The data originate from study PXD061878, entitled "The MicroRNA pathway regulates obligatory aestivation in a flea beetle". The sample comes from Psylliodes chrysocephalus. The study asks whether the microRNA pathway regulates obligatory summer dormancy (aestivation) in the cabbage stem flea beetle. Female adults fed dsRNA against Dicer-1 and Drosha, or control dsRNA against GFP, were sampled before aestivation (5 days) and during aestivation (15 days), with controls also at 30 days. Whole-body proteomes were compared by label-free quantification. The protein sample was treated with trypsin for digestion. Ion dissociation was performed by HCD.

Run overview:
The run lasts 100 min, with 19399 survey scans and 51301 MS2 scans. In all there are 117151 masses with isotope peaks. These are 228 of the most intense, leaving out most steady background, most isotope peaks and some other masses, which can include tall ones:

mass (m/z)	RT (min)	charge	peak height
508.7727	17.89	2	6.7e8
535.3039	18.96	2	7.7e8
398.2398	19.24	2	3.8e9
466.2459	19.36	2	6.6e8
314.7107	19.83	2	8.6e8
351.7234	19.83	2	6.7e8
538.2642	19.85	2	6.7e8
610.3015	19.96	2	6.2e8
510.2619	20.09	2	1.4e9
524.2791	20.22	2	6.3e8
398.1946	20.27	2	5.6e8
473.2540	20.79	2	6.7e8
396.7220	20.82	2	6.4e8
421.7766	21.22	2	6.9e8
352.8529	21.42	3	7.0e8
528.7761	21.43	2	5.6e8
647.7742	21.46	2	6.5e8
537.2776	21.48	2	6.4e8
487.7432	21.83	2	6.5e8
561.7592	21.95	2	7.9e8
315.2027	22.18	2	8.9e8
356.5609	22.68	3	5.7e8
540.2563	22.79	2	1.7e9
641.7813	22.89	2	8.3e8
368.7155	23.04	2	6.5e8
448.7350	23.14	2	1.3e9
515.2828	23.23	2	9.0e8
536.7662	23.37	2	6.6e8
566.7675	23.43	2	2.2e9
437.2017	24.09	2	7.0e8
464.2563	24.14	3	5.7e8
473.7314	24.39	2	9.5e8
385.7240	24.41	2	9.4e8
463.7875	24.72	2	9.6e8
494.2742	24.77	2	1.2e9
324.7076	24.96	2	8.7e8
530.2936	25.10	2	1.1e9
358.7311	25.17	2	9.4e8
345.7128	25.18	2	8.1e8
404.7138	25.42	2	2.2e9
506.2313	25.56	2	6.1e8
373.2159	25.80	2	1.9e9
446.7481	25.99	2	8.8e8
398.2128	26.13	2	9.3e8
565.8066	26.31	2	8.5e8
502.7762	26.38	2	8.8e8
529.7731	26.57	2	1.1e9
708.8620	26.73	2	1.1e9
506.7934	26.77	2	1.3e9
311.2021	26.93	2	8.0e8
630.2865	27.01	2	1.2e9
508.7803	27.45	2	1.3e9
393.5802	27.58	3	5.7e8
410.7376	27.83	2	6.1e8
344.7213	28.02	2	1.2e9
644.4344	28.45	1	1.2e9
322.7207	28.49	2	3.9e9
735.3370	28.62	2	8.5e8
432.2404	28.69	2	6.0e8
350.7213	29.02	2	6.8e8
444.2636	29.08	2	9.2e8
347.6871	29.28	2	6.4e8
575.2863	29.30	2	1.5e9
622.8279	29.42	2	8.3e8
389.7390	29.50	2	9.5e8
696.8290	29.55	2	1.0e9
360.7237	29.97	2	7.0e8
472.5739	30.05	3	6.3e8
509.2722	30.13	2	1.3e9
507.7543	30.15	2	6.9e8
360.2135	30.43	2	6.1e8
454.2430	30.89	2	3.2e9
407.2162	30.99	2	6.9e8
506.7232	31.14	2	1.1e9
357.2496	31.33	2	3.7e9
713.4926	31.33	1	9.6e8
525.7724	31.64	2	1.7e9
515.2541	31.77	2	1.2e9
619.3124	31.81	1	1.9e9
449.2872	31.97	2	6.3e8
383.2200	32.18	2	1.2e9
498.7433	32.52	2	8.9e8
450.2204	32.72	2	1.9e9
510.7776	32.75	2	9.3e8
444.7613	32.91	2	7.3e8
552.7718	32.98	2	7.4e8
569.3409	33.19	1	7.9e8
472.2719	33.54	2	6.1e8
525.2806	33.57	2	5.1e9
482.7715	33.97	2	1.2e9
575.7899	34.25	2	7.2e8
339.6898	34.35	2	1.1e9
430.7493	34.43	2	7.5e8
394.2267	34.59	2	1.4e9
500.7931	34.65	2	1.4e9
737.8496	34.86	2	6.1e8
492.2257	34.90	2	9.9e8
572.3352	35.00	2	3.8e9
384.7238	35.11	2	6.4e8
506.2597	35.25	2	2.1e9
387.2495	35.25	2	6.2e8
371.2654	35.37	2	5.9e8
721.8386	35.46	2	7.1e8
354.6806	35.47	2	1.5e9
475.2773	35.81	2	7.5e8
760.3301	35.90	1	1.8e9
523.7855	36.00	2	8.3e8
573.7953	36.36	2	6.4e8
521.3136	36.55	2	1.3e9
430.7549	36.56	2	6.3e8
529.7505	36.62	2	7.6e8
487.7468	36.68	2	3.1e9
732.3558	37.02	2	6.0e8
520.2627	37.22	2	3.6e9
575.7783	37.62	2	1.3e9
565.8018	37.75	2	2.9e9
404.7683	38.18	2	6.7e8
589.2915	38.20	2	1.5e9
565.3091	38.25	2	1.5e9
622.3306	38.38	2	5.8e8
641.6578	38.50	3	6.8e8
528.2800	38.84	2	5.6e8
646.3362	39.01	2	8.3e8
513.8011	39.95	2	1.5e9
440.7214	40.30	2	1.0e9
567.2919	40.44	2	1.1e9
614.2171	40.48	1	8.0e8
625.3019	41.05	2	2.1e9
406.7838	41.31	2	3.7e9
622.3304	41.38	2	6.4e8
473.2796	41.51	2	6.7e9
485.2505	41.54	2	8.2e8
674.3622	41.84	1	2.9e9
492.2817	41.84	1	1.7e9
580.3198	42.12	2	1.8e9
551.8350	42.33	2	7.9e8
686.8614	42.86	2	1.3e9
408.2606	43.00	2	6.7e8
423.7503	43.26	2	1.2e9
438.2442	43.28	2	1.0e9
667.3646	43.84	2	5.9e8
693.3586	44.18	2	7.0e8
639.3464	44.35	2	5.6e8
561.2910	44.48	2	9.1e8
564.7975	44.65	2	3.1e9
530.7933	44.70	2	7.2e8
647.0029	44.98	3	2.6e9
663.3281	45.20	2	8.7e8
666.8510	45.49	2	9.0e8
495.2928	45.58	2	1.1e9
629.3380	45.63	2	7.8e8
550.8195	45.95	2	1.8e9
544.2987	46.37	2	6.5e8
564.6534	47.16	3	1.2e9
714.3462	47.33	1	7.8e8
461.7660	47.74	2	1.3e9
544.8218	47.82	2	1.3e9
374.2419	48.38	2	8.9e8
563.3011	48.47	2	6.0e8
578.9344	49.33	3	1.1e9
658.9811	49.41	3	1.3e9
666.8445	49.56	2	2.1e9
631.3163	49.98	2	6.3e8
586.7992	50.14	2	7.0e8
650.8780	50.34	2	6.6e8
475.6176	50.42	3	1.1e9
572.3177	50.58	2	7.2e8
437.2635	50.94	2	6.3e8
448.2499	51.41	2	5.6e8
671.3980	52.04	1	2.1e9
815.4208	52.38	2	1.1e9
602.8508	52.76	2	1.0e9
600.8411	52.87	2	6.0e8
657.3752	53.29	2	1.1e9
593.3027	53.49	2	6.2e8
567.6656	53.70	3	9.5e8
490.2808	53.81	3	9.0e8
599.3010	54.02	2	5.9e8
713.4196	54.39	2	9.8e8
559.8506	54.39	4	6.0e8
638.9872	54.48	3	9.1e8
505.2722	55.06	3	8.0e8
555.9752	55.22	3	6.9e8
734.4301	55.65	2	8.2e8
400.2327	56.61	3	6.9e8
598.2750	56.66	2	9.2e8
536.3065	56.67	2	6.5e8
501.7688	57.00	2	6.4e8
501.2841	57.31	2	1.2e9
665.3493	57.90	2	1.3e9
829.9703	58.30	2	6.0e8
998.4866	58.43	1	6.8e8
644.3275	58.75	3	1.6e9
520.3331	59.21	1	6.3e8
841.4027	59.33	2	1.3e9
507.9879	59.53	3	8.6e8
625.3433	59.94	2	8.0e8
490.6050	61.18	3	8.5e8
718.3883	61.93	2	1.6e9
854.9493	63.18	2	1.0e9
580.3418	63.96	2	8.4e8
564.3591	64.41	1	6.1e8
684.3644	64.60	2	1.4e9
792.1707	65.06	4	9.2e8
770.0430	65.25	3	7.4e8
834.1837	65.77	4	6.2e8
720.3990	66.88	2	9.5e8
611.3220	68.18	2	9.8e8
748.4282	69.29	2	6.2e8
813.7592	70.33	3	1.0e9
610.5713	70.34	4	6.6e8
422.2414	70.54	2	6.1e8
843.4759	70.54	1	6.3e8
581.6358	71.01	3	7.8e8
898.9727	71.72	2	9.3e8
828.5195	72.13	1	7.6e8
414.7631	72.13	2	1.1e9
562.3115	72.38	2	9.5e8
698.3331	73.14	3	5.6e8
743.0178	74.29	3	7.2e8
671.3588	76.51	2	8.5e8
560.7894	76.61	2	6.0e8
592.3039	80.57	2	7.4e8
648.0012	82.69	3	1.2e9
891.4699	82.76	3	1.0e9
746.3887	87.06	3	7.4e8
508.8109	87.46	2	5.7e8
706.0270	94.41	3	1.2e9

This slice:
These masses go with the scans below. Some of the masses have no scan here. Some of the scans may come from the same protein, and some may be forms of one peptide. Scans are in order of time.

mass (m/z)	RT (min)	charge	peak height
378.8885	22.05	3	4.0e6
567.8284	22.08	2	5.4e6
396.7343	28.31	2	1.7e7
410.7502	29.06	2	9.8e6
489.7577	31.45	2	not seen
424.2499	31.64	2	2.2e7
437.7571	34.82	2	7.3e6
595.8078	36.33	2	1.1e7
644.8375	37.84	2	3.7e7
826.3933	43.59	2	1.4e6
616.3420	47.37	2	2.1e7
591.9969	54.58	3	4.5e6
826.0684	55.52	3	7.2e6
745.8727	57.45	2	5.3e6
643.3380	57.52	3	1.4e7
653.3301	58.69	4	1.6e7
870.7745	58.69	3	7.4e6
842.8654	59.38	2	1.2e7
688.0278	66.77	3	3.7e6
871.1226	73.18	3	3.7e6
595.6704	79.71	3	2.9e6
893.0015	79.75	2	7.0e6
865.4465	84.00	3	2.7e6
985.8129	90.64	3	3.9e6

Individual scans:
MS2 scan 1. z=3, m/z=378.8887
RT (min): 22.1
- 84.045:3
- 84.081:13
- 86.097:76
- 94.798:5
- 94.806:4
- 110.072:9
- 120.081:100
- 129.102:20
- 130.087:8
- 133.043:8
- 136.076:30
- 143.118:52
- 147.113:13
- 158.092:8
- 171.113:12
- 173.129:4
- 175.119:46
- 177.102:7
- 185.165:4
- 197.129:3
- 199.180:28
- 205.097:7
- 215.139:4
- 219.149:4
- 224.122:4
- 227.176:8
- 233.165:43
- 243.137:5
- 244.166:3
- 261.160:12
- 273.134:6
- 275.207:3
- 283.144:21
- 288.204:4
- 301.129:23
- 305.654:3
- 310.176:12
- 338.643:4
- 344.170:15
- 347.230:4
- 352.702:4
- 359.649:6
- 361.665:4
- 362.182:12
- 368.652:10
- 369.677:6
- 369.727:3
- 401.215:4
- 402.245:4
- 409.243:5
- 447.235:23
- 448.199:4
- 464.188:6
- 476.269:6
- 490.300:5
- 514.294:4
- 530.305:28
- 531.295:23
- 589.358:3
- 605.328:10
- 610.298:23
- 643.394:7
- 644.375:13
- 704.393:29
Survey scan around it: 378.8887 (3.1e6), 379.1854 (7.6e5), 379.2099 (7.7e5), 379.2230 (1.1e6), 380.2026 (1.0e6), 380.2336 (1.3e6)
Plausible peptides:
1. AVFIVDTNKK (confidence 0.99)
Source protein: 1-Cys peroxiredoxin (PSYICH_LOCUS8842, A0A9P0GD88)
Matched peaks: 120.081 -> imm(F) | 86.097 -> imm(L/I) | 143.118 -> a2 | 704.393 -> y6 | 129.102 -> y1-18 | 84.081 -> imm(K-17) | 147.113 -> y1 | 171.113 -> b2 | 605.328 -> y5 | 130.087 -> y1-17 | 490.300 -> y4 | 409.243 -> y7^2 | 352.702 -> y6^2 | 275.207 -> y2

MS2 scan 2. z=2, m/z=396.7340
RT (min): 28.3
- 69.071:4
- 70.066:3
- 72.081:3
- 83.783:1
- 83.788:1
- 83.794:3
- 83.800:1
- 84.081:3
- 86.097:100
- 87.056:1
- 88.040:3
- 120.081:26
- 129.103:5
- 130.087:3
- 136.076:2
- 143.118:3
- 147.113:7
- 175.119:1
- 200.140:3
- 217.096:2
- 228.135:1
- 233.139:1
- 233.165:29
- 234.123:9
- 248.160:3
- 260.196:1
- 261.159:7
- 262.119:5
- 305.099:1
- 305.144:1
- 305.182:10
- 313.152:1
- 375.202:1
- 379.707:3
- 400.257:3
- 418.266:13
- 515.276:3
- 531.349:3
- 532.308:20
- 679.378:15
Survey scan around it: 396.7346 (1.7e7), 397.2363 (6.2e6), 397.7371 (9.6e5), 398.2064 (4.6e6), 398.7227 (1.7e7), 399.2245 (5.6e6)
Plausible peptides:
1. IFNLGTK (confidence 0.99)
Source protein: Larval cuticle protein LCP-30 (PSYICH_LOCUS6079, A0A9P0CK20)
Matched peaks: 86.097 -> imm(L/I) | 233.165 -> a2 | 120.081 -> imm(F) | 532.308 -> y5 | 679.378 -> y6 | 418.266 -> y4 | 305.182 -> y3 | 234.123 -> FN-28 internal | 147.113 -> y1 | 261.159 -> b2 | 129.103 -> y1-18 | 262.119 -> FN internal | 248.160 -> y2 | 84.081 -> imm(K-17) | 400.257 -> y4-18 | 515.276 -> y5-17 | 130.087 -> y1-17 | 200.140 -> NL-28 internal | 375.202 -> b3 | 87.056 -> imm(N) | 228.135 -> NL internal

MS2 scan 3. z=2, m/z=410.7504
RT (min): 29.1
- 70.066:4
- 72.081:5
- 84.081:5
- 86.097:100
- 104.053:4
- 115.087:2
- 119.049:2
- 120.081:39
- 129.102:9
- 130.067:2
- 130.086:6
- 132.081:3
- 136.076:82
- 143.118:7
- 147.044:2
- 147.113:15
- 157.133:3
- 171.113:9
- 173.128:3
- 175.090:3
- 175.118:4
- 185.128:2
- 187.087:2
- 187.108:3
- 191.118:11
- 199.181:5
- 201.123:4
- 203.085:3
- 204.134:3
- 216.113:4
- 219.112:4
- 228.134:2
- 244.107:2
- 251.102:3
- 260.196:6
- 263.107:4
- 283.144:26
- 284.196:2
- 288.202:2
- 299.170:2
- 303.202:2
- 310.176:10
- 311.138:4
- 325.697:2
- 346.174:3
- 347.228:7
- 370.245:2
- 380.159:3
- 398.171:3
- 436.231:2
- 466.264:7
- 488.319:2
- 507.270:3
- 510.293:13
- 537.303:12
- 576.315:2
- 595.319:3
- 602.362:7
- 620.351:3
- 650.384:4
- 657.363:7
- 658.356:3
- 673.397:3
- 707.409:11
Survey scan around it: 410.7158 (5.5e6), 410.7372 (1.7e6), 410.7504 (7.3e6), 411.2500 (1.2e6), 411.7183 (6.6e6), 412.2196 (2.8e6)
Plausible peptides:
1. LGIAGVYK (confidence 0.99)
Source protein: Ubiquinone biosynthesis protein (PSYICH_LOCUS2967, A0A9P0G906)
Matched peaks: 86.097 -> imm(L/I) | 136.076 -> imm(Y) | 147.113 -> y1 | 537.303 -> y5 | 707.409 -> y7 | 310.176 -> y2 | 171.113 -> b2 | 129.102 -> y1-18 | 143.118 -> a2 | 466.264 -> y4 | 130.086 -> y1-17 | 72.081 -> imm(V) | 84.081 -> imm(K-17) | 650.384 -> y6 | 157.133 -> IA-28 internal | 185.128 -> IA internal | 284.196 -> b3 | 228.134 -> AGV internal | 299.170 -> GIAG internal | 325.697 -> y6^2

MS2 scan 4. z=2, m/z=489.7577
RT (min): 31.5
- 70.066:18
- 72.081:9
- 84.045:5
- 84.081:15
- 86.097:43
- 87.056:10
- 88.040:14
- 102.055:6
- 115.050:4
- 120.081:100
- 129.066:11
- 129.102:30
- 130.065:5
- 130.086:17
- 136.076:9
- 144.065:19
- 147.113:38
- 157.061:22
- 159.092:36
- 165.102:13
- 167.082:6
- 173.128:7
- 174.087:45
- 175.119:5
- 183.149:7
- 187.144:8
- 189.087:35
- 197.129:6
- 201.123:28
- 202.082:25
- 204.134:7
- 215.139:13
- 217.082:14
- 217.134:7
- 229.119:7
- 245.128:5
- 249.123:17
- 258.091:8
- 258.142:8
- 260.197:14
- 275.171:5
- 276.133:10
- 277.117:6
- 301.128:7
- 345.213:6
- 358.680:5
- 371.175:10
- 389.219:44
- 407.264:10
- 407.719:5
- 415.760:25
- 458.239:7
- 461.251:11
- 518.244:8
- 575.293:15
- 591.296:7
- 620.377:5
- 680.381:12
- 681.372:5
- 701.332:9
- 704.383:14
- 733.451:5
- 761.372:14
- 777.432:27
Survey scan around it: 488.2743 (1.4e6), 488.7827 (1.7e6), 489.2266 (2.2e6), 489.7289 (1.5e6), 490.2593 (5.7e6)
Plausible peptides:
1. NSPC(cam)IFLK (confidence 0.99)
Source protein: Sodium/potassium-transporting ATPase subunit beta-2 (PSYICH_LOCUS460, A0A9P0G6S6)
Matched peaks: 120.081 -> imm(F) | 174.087 -> a2 | 389.219 -> y6^2 | 86.097 -> imm(L/I) | 147.113 -> y1 | 129.102 -> y1-18 | 777.432 -> y6 | 202.082 -> b2 | 70.066 -> imm(P) | 130.086 -> y1-17 | 84.081 -> imm(K-17) | 260.197 -> y2 | 680.381 -> y5 | 87.056 -> a1 | 371.175 -> PC(cam)I internal | 407.264 -> y3 | 518.244 -> PC(cam)IF internal | 258.091 -> PC(cam) internal

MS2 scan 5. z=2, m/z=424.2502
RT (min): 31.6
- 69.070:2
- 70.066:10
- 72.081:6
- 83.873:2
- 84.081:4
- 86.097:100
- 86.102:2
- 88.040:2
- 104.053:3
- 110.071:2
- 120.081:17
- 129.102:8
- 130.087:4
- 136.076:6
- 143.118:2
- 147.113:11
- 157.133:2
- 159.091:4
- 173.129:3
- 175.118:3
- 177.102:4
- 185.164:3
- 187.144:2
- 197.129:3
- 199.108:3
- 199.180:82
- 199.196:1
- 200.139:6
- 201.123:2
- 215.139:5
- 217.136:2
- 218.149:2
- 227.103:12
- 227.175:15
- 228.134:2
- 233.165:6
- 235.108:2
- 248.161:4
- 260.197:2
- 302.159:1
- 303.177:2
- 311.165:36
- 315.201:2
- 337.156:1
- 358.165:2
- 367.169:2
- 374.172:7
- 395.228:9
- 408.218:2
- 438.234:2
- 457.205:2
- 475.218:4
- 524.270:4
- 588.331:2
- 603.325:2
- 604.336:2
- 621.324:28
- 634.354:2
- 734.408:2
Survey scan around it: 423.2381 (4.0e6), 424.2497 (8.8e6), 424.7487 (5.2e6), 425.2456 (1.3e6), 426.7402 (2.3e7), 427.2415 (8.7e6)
Plausible peptides:
1. LIPEFTK (confidence 0.95)
Source protein: 1-Cys peroxiredoxin (PSYICH_LOCUS8842, A0A9P0GD88)
Matched peaks: 86.097 -> imm(L/I) | 199.180 -> a2 | 311.165 -> y5^2 | 621.324 -> y5 | 120.081 -> imm(F) | 227.175 -> b2 | 227.103 -> PE internal | 147.113 -> y1 | 70.066 -> imm(P) | 395.228 -> y3 | 129.102 -> y1-18 | 374.172 -> PEF internal | 248.161 -> y2 | 84.081 -> imm(K-17) | 524.270 -> y4 | 130.087 -> y1-17 | 475.218 -> PEFT internal | 199.108 -> PE-28 internal | 734.408 -> y6 | 302.159 -> y5-18^2

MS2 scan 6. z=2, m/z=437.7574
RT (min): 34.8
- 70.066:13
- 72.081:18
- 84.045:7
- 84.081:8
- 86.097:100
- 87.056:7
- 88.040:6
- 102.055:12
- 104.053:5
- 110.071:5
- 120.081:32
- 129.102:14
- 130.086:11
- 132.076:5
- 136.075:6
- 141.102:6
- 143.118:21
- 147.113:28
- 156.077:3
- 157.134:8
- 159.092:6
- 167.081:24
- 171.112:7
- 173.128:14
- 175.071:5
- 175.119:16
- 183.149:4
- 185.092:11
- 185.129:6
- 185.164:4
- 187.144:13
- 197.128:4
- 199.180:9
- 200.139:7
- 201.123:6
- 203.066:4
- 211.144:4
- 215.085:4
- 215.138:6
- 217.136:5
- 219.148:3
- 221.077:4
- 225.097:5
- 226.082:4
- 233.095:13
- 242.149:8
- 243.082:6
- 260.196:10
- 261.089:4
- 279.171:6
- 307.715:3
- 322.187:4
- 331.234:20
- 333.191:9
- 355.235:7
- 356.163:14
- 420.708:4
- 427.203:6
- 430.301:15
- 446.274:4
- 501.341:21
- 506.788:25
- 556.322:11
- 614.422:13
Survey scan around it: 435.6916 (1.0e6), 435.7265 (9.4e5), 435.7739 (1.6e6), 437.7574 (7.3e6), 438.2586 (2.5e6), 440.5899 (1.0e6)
Plausible peptides:
1. EMLAVAIK (confidence 0.99)
Source protein: Transcription elongation factor (PSYICH_LOCUS5904, A0A9P0GBP9)
Matched peaks: 86.097 -> imm(L/I) | 147.113 -> y1 | 143.118 -> AV-28 internal | 501.341 -> y5 | 331.234 -> y3 | 72.081 -> imm(V) | 430.301 -> y4 | 129.102 -> y1-18 | 356.163 -> b3-18 | 233.095 -> a2 | 614.422 -> y6 | 102.055 -> a1 | 130.086 -> y1-17 | 260.196 -> y2 | 157.134 -> LA-28 internal | 84.081 -> imm(K-17) | 242.149 -> AVA internal | 355.235 -> LAVA internal | 171.112 -> AV internal | 84.045 -> imm(E-18) | 427.203 -> b4-18 | 243.082 -> b2-18 | 185.129 -> LA internal | 104.053 -> imm(M) | 261.089 -> b2 | 307.715 -> y6^2

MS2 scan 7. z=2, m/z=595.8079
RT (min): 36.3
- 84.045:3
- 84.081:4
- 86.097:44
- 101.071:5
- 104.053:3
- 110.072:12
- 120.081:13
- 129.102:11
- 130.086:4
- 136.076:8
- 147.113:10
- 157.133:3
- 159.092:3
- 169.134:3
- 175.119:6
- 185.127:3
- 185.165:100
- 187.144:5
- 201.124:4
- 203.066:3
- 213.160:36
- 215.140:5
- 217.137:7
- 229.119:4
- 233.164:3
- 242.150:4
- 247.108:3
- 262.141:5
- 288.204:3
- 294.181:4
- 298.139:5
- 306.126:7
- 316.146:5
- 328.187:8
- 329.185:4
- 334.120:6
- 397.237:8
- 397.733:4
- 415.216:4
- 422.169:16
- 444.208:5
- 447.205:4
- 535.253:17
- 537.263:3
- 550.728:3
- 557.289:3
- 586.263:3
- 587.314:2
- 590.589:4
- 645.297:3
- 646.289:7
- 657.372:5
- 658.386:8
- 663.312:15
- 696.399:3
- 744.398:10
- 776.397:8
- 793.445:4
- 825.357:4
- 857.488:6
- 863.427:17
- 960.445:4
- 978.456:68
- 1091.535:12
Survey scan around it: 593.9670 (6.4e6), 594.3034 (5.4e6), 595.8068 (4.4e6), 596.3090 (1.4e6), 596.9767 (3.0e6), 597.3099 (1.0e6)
Plausible peptides:
1. VLDSLQLC(cam)DK (confidence 0.99)
Source protein: 1-Cys peroxiredoxin (PSYICH_LOCUS8842, A0A9P0GD88)
Matched peaks: 185.165 -> a2 | 978.456 -> y8 | 86.097 -> imm(L/I) | 213.160 -> b2 | 863.427 -> y7 | 535.253 -> y4 | 422.169 -> y3 | 663.312 -> y5 | 1091.535 -> y9 | 129.102 -> y1-18 | 147.113 -> y1 | 776.397 -> y6 | 328.187 -> b3 | 646.289 -> y5-17 | 101.071 -> imm(Q) | 262.141 -> y2 | 444.208 -> DSLQ internal | 201.124 -> SL internal | 415.216 -> b4 | 84.081 -> imm(K-17) | 229.119 -> LD internal | 130.086 -> y1-17 | 242.150 -> LQ internal | 960.445 -> y8-18 | 645.297 -> y5-18 | 84.045 -> imm(Q-17) | 537.263 -> y9-18^2 | 203.066 -> DS internal

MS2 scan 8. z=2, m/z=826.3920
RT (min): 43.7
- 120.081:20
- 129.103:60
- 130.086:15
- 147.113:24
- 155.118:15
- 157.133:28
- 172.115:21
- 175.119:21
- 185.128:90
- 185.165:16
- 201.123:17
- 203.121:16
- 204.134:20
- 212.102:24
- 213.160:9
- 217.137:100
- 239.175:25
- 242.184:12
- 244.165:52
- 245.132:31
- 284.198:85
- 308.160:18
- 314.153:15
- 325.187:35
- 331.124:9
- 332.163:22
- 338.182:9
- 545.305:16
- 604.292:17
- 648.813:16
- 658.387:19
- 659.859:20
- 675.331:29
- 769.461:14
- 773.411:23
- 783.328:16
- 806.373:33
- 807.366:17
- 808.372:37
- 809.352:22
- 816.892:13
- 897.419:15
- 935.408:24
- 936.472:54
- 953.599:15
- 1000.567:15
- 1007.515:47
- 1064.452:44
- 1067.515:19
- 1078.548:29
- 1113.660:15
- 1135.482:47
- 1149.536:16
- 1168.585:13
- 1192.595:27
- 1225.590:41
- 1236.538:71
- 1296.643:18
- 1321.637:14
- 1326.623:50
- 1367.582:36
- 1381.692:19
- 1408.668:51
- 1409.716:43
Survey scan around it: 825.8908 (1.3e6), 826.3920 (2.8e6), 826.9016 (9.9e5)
Plausible peptides:
1. LAVMTAEEMANDEVK picked at isotope +1 (confidence 0.99)
Source protein: Transcription elongation factor (PSYICH_LOCUS5904, A0A9P0GBP9)
Matched peaks: 185.128 -> b2 | 284.198 -> b3 | 1236.538 -> y11 | 129.103 -> y1-18 | 1135.482 -> y10 | 1064.452 -> y9 | 1367.582 -> y12 | 806.373 -> y7 | 675.331 -> y6 | 157.133 -> a2 | 147.113 -> y1 | 935.408 -> y8 | 332.163 -> VMT internal | 604.292 -> y5 | 130.086 -> y1-17 | 314.153 -> VMT-18 internal | 816.892 -> prec-18^2

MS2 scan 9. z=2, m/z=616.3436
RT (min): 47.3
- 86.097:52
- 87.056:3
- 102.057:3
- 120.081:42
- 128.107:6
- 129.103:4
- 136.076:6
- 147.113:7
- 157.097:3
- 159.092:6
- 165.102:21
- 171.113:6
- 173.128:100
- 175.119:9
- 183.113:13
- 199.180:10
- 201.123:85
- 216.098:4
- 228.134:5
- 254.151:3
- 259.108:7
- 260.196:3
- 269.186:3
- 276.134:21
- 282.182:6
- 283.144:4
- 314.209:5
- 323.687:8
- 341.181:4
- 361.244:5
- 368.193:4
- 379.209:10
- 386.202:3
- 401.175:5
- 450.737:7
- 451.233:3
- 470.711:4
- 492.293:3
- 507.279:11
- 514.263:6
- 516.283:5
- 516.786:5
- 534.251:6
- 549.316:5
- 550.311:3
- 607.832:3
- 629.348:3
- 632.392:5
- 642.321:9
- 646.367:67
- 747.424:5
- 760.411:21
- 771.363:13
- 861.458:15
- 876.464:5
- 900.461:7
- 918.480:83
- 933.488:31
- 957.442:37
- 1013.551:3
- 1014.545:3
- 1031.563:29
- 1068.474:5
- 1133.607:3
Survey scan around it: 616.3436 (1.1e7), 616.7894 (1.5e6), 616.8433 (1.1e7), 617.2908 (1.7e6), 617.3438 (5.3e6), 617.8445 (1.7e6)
Plausible peptides:
1. SLIGTNPGLGFR (confidence 0.99)
Source protein: Sodium/potassium-transporting ATPase subunit beta-2 (PSYICH_LOCUS460, A0A9P0G6S6)
Matched peaks: 173.128 -> a2 | 201.123 -> b2 | 918.480 -> y9 | 646.367 -> y6 | 86.097 -> imm(L/I) | 120.081 -> imm(F) | 1031.563 -> y10 | 760.411 -> y7 | 861.458 -> y8 | 183.113 -> b2-18 | 507.279 -> y10-18^2 | 379.209 -> y3 | 175.119 -> y1 | 323.687 -> y6^2 | 900.461 -> y9-18 | 450.737 -> y9-18^2 | 171.113 -> IG internal | 516.786 -> y10^2 isotope | 516.283 -> y10^2 | 314.209 -> b3 | 228.134 -> GLG internal | 549.316 -> y5 | 216.098 -> TN internal | 386.202 -> IGTN internal | 451.233 -> y9-17^2 | 1014.545 -> y10-17 | 607.832 -> prec-17^2 | 1013.551 -> y10-18 | 492.293 -> y4 | 87.056 -> imm(N)

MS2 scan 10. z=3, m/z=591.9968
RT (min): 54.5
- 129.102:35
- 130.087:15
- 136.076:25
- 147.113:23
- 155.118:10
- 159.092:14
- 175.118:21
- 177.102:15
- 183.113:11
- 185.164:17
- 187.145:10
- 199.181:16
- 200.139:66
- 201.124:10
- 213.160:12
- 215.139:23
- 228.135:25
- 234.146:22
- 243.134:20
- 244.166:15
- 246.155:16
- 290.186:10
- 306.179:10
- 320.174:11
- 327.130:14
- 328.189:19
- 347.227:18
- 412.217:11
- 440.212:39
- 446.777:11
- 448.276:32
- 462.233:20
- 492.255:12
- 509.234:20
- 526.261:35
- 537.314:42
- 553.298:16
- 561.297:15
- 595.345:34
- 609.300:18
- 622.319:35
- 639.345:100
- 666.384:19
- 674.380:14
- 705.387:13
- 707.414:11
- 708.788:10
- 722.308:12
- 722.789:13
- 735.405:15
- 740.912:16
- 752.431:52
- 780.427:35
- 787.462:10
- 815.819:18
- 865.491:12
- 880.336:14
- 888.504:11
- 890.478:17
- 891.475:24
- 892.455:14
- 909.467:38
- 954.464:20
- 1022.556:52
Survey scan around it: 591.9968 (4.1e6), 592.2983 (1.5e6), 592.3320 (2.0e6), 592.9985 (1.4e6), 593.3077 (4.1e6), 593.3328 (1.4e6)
Plausible peptides:
1. KAPDNLILENAFTLSK (confidence 0.99)
Source protein: Ceramide synthase 6 (PSYICH_LOCUS3184, A0A9P0G8V3)
Matched peaks: 639.345 -> b6 | 200.139 -> b2 | 1022.556 -> y9 | 752.431 -> b7 | 440.212 -> PDNL internal | 909.467 -> y8 | 129.102 -> y1-18 | 622.319 -> b6-17 | 780.427 -> y7 | 526.261 -> b5 | 595.345 -> y5 | 448.276 -> y4 | 228.135 -> NL internal | 147.113 -> y1 | 215.139 -> TL internal | 234.146 -> y2 | 509.234 -> b5-17 | 243.134 -> LE internal | 666.384 -> y6 | 347.227 -> y3 | 553.298 -> PDNLI internal | 735.405 -> b7-17 | 130.087 -> y1-17 | 327.130 -> PDN internal | 320.174 -> b6^2 | 412.217 -> b4 | 183.113 -> b2-17 | 187.145 -> TL-28 internal | 201.124 -> LS internal

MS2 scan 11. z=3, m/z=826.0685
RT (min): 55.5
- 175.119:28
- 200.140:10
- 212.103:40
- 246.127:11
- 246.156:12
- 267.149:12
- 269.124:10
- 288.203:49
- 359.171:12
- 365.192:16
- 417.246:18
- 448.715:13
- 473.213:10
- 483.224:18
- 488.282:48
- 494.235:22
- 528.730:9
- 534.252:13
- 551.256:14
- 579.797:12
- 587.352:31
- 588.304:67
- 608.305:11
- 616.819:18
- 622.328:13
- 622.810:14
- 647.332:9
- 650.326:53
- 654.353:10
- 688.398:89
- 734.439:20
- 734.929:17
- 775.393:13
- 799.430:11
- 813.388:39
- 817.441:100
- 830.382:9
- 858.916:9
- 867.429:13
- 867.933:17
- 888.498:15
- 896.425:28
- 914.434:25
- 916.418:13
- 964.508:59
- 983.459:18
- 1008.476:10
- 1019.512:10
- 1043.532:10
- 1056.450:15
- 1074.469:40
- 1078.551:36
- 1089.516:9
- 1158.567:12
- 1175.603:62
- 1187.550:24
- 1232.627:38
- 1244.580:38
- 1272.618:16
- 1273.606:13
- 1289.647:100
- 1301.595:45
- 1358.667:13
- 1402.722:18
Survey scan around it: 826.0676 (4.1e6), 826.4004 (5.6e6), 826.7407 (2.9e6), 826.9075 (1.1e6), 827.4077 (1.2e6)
Plausible peptides:
1. NIHEGVYTC(cam)LGGPNFETVAELR (confidence 0.99)
Source protein: Purine nucleoside phosphorylase (PSYICH_LOCUS2166, A0A9P0CKA0)
Matched peaks: 817.441 -> y7 | 1289.647 -> y12 | 688.398 -> y6 | 588.304 -> y10^2 | 1175.603 -> y10 | 964.508 -> y8 | 650.326 -> b6 | 288.203 -> y2 | 488.282 -> y4 | 1301.595 -> b12 | 212.103 -> PN internal | 1074.469 -> b9 | 813.388 -> b7 | 1244.580 -> b11 | 1232.627 -> y11 | 1078.551 -> y9 | 587.352 -> y5 | 896.425 -> b8-18 | 175.119 -> y1 | 914.434 -> b8 | 1187.550 -> b10 | 494.235 -> b4 | 417.246 -> y3 | 1402.722 -> y13 | 616.819 -> y11^2 | 1272.618 -> y12-17 | 365.192 -> b3 | 1056.450 -> b9-18 | 551.256 -> b5 | 622.328 -> a6 | 1273.606 -> a12 | 448.715 -> b8-18^2 | 579.797 -> y10-17^2 | 359.171 -> PNF internal | 608.305 -> y11-17^2 | 799.430 -> y7-18 | 200.140 -> a2 | 269.124 -> GPN internal | 528.730 -> b9-18^2 | 830.382 -> b15^2

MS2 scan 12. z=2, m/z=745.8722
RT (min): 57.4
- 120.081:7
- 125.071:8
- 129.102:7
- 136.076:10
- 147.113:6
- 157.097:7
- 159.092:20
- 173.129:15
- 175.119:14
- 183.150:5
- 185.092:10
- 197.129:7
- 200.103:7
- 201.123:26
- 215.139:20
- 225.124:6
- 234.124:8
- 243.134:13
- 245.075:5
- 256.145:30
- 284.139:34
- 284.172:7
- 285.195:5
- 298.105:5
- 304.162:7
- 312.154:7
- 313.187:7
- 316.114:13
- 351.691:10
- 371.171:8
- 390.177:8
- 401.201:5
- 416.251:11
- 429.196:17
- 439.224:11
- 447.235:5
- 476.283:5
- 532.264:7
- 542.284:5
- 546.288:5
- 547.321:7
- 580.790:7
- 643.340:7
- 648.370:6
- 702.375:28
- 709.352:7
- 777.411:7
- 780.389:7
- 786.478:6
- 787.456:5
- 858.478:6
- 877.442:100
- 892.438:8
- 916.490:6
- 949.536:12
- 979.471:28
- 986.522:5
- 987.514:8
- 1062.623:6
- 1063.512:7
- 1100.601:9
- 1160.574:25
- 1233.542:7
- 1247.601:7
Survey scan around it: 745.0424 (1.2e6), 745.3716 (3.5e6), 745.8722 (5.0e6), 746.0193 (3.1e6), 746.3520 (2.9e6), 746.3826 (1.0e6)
Plausible peptides:
1. ELSPWPAYIEER picked at isotope +1 (confidence 0.99)
Source protein: threonine--tRNA ligase (PSYICH_LOCUS6864, A0A9P0CRA3)
Matched peaks: 877.442 -> y7 | 1160.574 -> y9 | 215.139 -> a2 | 159.092 -> imm(W) | 175.119 -> y1 | 243.134 -> b2 | 439.224 -> y7^2 | 136.076 -> imm(Y) | 371.171 -> SPW internal | 1063.512 -> y8 | 304.162 -> y2 | 312.154 -> b3-18 | 780.389 -> y6 | 1247.601 -> y10 | 709.352 -> y5 | 580.790 -> y9^2 | 532.264 -> y8^2 | 225.124 -> b2-18 | 546.288 -> y4

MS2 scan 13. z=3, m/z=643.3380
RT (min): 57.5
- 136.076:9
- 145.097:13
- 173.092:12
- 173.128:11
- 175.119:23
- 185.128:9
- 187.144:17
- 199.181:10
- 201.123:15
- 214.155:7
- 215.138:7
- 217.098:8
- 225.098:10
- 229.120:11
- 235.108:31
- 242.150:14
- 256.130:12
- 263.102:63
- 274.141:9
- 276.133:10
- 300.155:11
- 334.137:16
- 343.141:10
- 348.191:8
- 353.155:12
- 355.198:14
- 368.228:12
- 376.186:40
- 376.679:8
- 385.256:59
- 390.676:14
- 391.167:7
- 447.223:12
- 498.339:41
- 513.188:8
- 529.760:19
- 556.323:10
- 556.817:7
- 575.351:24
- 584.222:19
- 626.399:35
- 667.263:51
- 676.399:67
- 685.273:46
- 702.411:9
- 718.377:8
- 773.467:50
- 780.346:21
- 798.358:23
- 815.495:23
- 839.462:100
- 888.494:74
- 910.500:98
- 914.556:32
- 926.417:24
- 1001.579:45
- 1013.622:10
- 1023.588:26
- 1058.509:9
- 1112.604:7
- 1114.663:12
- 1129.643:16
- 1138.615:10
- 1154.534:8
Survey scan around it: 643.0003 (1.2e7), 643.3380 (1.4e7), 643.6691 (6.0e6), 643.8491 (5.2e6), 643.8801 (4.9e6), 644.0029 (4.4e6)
Plausible peptides:
1. SHQC(cam)ATIQLDFQLPIR picked at isotope +1 (confidence 0.99)
Source protein: threonine--tRNA ligase (PSYICH_LOCUS6864, A0A9P0CRA3)
Matched peaks: 888.494 -> y7 | 263.102 -> DF internal | 385.256 -> y3 | 667.263 -> b6-18 | 773.467 -> y6 | 685.273 -> b6 | 1001.579 -> y8 | 498.339 -> y4 | 376.186 -> LDF internal | 626.399 -> y5 | 235.108 -> DF-28 internal | 926.417 -> b8 | 175.119 -> y1 | 798.358 -> b7 | 780.346 -> b7-18 | 584.222 -> b5 | 187.144 -> TI-28 internal | 1129.643 -> y9 | 334.137 -> b6-18^2 | 201.123 -> LD-28 internal | 242.150 -> IQ internal | 390.676 -> b7-18^2 | 145.097 -> AT-28 internal | 368.228 -> y3-17 | 353.155 -> b3 | 173.092 -> AT internal | 229.120 -> LD internal | 556.323 -> y9-18^2 | 225.098 -> b2 | 343.141 -> b6^2 | 276.133 -> FQ internal | 1154.534 -> b10 | 513.188 -> b4 | 215.138 -> TI internal | 391.167 -> b7-17^2 | 1112.604 -> y9-17 | 214.155 -> IQ-28 internal

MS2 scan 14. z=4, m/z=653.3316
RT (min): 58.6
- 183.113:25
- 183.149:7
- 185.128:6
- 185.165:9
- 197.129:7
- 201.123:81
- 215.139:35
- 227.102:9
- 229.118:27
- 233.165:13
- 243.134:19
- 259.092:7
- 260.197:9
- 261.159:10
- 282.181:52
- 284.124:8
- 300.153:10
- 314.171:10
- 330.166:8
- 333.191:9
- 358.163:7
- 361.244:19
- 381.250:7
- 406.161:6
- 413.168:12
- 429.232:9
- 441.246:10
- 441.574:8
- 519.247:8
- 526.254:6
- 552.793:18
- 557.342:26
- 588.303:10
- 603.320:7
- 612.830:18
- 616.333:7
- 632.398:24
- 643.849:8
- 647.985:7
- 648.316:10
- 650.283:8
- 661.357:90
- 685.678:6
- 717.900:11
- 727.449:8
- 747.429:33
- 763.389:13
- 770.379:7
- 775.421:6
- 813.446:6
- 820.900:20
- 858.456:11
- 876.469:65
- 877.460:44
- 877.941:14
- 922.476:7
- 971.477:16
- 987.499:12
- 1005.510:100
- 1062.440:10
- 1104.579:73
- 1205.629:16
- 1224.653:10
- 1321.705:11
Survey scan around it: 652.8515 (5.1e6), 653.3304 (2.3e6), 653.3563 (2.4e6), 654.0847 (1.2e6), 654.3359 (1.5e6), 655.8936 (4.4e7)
Plausible peptides:
1. ELAIELGMIDSDEKDSHGIPLTAR (confidence 0.90)
2. IFEEMPEGEILPPGEKPVFHWK picked at isotope +1 (confidence 0.05)
Another sequence also explains some of the peaks.
Source protein: 1-Cys peroxiredoxin (PSYICH_LOCUS8842, A0A9P0GD88)
Matched peaks under the best match: 215.139 -> a2 | 557.342 -> y5 | 820.900 -> y15^2 | 243.134 -> b2 | 971.477 -> y18^2 | 763.389 -> y14^2 | 314.171 -> b3 | 648.316 -> y18^3 isotope | 727.449 -> y7 | 647.985 -> y18^3 | 685.678 -> y19^3
Likely also present: VTVEEDGTITIK (2+, m/z 652.85): 201.123 -> b2 | 260.197 -> y2 | 361.244 -> y3 | 632.398 -> y6 | 747.429 -> y7 | 876.469 -> y8 | 1005.510 -> y9 | 1104.579 -> y10 | 1205.629 -> y11

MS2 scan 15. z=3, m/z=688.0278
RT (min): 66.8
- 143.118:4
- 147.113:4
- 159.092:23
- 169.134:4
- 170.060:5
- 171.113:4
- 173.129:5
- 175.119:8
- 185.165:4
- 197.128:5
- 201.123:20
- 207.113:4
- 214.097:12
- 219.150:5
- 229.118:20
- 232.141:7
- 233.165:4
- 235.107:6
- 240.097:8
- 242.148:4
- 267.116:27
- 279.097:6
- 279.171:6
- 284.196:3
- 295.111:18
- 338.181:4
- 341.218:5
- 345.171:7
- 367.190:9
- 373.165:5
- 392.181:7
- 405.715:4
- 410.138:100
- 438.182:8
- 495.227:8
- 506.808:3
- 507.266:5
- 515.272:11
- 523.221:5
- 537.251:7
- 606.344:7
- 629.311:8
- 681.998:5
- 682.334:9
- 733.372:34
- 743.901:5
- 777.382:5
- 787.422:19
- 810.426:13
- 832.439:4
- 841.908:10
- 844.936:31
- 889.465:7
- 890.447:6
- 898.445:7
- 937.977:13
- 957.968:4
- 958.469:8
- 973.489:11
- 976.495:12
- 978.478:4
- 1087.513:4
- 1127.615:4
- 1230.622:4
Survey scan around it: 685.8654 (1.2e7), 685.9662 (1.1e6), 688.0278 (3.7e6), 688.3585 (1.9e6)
Plausible peptides:
1. GHAGALVFGYLSGVPVVC(cam)MK (confidence 0.99)
Source protein: Purine nucleoside phosphorylase (PSYICH_LOCUS2166, A0A9P0CKA0)
Matched peaks: 733.372 -> y6 | 810.426 -> b9 | 976.495 -> y9 | 973.489 -> b10 | 367.190 -> y6^2 | 438.182 -> y3 | 958.469 -> b19^2 | 537.251 -> y4 | 889.465 -> y8 | 341.218 -> GALV internal | 507.266 -> b6 | 147.113 -> y1 | 1230.622 -> b13 | 405.715 -> b9^2 | 832.439 -> y7 | 242.148 -> GAL internal | 284.196 -> ALV internal

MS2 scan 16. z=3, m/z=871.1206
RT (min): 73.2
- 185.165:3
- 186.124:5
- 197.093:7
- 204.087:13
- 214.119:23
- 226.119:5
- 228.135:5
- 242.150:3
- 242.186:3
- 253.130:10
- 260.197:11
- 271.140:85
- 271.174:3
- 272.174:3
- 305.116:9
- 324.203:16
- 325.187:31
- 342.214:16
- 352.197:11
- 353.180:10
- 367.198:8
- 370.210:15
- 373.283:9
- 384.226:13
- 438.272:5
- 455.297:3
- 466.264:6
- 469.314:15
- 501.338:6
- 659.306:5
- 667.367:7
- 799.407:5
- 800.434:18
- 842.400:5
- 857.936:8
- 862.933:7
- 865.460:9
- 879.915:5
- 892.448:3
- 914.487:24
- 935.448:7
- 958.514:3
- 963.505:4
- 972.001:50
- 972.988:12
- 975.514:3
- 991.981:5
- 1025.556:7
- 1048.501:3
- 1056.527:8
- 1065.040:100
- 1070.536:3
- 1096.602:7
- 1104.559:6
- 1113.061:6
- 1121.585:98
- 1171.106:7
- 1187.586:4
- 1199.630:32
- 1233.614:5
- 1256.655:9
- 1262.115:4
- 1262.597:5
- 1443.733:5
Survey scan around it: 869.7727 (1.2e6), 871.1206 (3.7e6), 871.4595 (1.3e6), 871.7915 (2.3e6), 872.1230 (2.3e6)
Plausible peptides:
1. VNGVLWDLDRPLEENC(cam)SLQLLK (confidence 0.99)
Source protein: threonine--tRNA ligase (PSYICH_LOCUS6864, A0A9P0CRA3)
Matched peaks: 1065.040 -> y17^2 | 1121.585 -> y18^2 | 271.140 -> b3 | 972.001 -> y16^2 | 1199.630 -> y20^2 | 914.487 -> y15^2 | 214.119 -> b2 | 800.434 -> y13^2 | 342.214 -> a4 | 370.210 -> b4 | 384.226 -> NGVL internal | 260.197 -> y2 | 352.197 -> b4-18 | 253.130 -> b3-18 | 353.180 -> b4-17 | 865.460 -> prec-17^3 | 1256.655 -> y21^2 | 373.283 -> y3 | 1056.527 -> y17-17^2 | 857.936 -> y14^2 | 1171.106 -> y19^2 | 197.093 -> b2-17 | 466.264 -> b5-17 | 1113.061 -> y18-17^2 | 1104.559 -> y9 | 501.338 -> y4 | 186.124 -> a2 | 1443.733 -> y12 | 1233.614 -> y10 | 242.150 -> LQ internal | 958.514 -> y8-17 | 242.186 -> y2-18 | 975.514 -> y8

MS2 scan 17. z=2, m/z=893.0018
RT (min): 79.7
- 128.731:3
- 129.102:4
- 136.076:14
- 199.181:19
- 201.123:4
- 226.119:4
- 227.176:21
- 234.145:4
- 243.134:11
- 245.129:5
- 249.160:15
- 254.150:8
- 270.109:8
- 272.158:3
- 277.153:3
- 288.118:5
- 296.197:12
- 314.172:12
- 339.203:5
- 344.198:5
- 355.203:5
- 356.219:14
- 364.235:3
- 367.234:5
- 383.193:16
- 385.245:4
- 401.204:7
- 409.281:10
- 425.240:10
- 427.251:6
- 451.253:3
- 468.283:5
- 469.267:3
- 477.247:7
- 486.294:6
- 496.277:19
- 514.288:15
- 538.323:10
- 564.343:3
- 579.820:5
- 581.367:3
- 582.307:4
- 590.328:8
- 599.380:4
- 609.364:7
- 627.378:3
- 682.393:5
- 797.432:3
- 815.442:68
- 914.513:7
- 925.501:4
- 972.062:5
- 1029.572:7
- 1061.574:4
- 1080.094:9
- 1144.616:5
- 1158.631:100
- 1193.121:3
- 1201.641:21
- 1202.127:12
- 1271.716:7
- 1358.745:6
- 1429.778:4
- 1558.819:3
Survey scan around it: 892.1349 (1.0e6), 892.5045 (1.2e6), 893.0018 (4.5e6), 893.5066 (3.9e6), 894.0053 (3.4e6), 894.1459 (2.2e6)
Plausible peptides:
1. ILEASLPFVPQLGWSK (confidence 0.99)
Source protein: Ubiquinone biosynthesis protein (PSYICH_LOCUS2967, A0A9P0G906)
Matched peaks: 1158.631 -> y10 | 815.442 -> y7 | 227.176 -> b2 | 496.277 -> b5-18 | 199.181 -> a2 | 514.288 -> b5 | 356.219 -> b3 | 314.172 -> LEA internal | 243.134 -> LE internal | 254.150 -> ASL-18 internal | 270.109 -> EAS-18 internal | 590.328 -> y5 | 401.204 -> LEAS internal | 609.364 -> b6-18 | 914.513 -> y8 | 477.247 -> y4 | 1271.716 -> y11 | 1358.745 -> y12 | 427.251 -> b4 | 486.294 -> a5 | 339.203 -> PQL internal | 245.129 -> PF internal | 288.118 -> EAS internal | 344.198 -> PFV internal | 682.393 -> PFVPQL internal | 579.820 -> y10^2 | 1061.574 -> y9 | 1429.778 -> y13 | 234.145 -> y2 | 582.307 -> PQLGW internal | 201.123 -> SL internal | 226.119 -> PQ internal | 129.102 -> y1-18 | 599.380 -> a6 | 1558.819 -> y14 | 627.378 -> b6 | 797.432 -> y7-18 | 272.158 -> ASL internal

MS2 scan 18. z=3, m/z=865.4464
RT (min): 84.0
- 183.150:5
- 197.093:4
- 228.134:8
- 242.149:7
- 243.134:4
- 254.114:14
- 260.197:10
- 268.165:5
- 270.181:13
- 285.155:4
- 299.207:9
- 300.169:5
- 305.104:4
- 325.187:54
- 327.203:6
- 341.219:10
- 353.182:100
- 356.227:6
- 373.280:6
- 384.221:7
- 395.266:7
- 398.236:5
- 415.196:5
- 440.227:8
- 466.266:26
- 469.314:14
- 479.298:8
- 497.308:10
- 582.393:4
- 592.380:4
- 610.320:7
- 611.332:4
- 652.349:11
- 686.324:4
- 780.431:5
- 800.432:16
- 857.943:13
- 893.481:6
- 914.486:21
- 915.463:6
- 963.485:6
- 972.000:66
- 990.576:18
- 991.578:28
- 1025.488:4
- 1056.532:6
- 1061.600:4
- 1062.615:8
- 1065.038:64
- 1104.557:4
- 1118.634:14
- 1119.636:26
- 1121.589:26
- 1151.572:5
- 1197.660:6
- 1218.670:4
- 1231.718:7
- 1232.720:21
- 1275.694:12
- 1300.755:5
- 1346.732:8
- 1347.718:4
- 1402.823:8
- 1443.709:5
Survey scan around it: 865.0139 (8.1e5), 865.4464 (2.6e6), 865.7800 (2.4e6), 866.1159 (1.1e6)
Compared with scan 16, this peptide measures about 17.02 Da lighter. Shared peaks include that scan's y2, y3, y13^2, y14^2, y15^2, y16^2, y17^2 and y18^2. Shifted by that mass: that scan's b2 to 197.093, b3 to 254.114, b4 to 353.182.
Plausible peptides:
1. VN(-nh3)GVLWDLDRPLEENC(cam)SLQLLK (confidence 0.70)
Source protein: threonine--tRNA ligase (PSYICH_LOCUS6864, A0A9P0CRA3), if the peptide is right
Matched peaks: 353.182 -> b4 | 972.000 -> y16^2 | 1065.038 -> y17^2 | 325.187 -> a4 | 1121.589 -> y18^2 | 466.266 -> b5 | 914.486 -> y15^2 | 800.432 -> y13^2 | 254.114 -> b3 | 270.181 -> GVL internal | 857.943 -> y14^2 | 652.349 -> b6 | 260.197 -> y2 | 242.149 -> LQ internal | 1056.532 -> y17-17^2 | 373.280 -> y3 | 963.485 -> y16-17^2 | 415.196 -> LWD internal | 300.169 -> LW internal | 243.134 -> LE internal | 197.093 -> b2

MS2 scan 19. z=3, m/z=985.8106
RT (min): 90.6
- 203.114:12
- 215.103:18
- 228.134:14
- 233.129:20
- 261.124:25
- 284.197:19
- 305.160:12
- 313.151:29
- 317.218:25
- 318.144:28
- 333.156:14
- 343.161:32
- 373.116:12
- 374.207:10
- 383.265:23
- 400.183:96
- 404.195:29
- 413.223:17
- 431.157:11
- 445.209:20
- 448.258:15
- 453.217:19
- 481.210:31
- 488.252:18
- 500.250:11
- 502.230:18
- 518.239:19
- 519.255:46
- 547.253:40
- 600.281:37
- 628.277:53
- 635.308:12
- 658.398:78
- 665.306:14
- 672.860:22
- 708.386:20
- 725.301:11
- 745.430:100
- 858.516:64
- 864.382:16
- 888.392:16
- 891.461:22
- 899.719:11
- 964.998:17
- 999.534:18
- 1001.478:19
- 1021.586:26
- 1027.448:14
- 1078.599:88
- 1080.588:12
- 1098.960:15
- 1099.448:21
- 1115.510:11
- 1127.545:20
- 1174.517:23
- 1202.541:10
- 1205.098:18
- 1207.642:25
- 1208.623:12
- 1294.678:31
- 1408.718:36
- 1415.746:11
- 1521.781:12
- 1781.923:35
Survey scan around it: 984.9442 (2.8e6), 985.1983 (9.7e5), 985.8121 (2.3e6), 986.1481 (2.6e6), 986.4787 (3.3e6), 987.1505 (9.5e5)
Plausible peptides:
1. DVQGFPGYYFPYLNSEGYLSPLMAVK (confidence 0.99)
Source protein: Sodium/potassium-transporting ATPase subunit beta-2 (PSYICH_LOCUS460, A0A9P0G6S6)
Matched peaks: 745.430 -> y7 | 400.183 -> b4 | 1078.599 -> y10 | 658.398 -> y6 | 858.516 -> y8 | 628.277 -> PGYYF internal | 519.255 -> a5 | 547.253 -> b5 | 1408.718 -> y13 | 1781.923 -> y16 | 343.161 -> b3 | 481.210 -> PGYY internal | 1294.678 -> y12 | 318.144 -> PGY internal | 1021.586 -> y9 | 261.124 -> PY internal | 317.218 -> y3 | 1207.642 -> y11 | 1174.517 -> b10 | 891.461 -> y16^2 | 233.129 -> PY-28 internal | 1205.098 -> y21^2 | 488.252 -> PYLN internal | 215.103 -> b2 | 413.223 -> PLMA internal | 964.998 -> y17^2 | 864.382 -> b8 | 448.258 -> y4 | 228.134 -> VQ internal | 1027.448 -> b9 | 333.156 -> QGF internal | 1521.781 -> y14 | 374.207 -> PYL internal

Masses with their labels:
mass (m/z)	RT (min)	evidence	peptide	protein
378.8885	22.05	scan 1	AVFIVDTNKK	1-Cys peroxiredoxin (A0A9P0GD88)
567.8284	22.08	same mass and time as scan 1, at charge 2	AVFIVDTNKK	1-Cys peroxiredoxin (A0A9P0GD88)
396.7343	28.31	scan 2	IFNLGTK	Larval cuticle protein LCP-30 (A0A9P0CK20)
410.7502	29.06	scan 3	LGIAGVYK	Ubiquinone biosynthesis protein (A0A9P0G906)
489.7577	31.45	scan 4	NSPC(cam)IFLK	Sodium/potassium-transporting ATPase subunit beta-2 (A0A9P0G6S6)
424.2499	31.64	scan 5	LIPEFTK	1-Cys peroxiredoxin (A0A9P0GD88)
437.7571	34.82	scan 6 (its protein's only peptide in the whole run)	EMLAVAIK	Transcription elongation factor (A0A9P0GBP9) (rests on one peptide)
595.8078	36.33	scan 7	VLDSLQLC(cam)DK	1-Cys peroxiredoxin (A0A9P0GD88)
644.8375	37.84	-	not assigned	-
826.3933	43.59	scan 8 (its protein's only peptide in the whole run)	LAVMTAEEMANDEVK picked at isotope +1	Transcription elongation factor (A0A9P0GBP9) (rests on one peptide)
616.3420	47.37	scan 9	SLIGTNPGLGFR	Sodium/potassium-transporting ATPase subunit beta-2 (A0A9P0G6S6)
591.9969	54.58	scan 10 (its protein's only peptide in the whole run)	KAPDNLILENAFTLSK	Ceramide synthase 6 (A0A9P0G8V3) (rests on one peptide)
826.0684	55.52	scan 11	NIHEGVYTC(cam)LGGPNFETVAELR	Purine nucleoside phosphorylase (A0A9P0CKA0)
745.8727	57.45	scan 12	ELSPWPAYIEER picked at isotope +1	threonine--tRNA ligase (A0A9P0CRA3)
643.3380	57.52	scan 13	SHQC(cam)ATIQLDFQLPIR picked at isotope +1	threonine--tRNA ligase (A0A9P0CRA3)
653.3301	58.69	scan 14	ELAIELGMIDSDEKDSHGIPLTAR	1-Cys peroxiredoxin (A0A9P0GD88)
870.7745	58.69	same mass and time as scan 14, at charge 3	ELAIELGMIDSDEKDSHGIPLTAR	1-Cys peroxiredoxin (A0A9P0GD88)
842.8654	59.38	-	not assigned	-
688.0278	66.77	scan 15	GHAGALVFGYLSGVPVVC(cam)MK	Purine nucleoside phosphorylase (A0A9P0CKA0)
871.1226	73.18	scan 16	VNGVLWDLDRPLEENC(cam)SLQLLK	threonine--tRNA ligase (A0A9P0CRA3)
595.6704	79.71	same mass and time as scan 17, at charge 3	ILEASLPFVPQLGWSK	Ubiquinone biosynthesis protein (A0A9P0G906)
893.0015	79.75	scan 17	ILEASLPFVPQLGWSK	Ubiquinone biosynthesis protein (A0A9P0G906)
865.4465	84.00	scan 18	VN(-nh3)GVLWDLDRPLEENC(cam)SLQLLK (uncertain)	threonine--tRNA ligase (A0A9P0CRA3), if the peptide is right
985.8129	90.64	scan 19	DVQGFPGYYFPYLNSEGYLSPLMAVK	Sodium/potassium-transporting ATPase subunit beta-2 (A0A9P0G6S6)

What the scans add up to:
- Scans 1, 5, 7 and 14: 4 peptides of 1-Cys peroxiredoxin (PSYICH_LOCUS8842, A0A9P0GD88). These scans cover residues 54-60, 105-138 and 159-168 of its 220 residues.
- Scans 3 and 17: 2 peptides of Ubiquinone biosynthesis protein (PSYICH_LOCUS2967, A0A9P0G906). These scans cover residues 584-599 and 723-730 of its 796 residues.
- Scans 4, 9 and 19: 3 peptides of Sodium/potassium-transporting ATPase subunit beta-2 (PSYICH_LOCUS460, A0A9P0G6S6). These scans cover residues 107-118, 203-210 and 276-301 of its 340 residues.
- Scans 6 and 8: 2 peptides of Transcription elongation factor (PSYICH_LOCUS5904, A0A9P0GBP9). These scans cover residues 138-145 and 214-228 of its 295 residues.
- Scans 11 and 15: 2 peptides of Purine nucleoside phosphorylase (PSYICH_LOCUS2166, A0A9P0CKA0). These scans cover residues 103-122 and 226-247 of its 330 residues.
- Scans 12, 13 and 16: 3 peptides of threonine--tRNA ligase (PSYICH_LOCUS6864, A0A9P0CRA3). These scans cover residues 35-46, 108-129 and 541-556 of its 707 residues. Scan 18 may belong here too.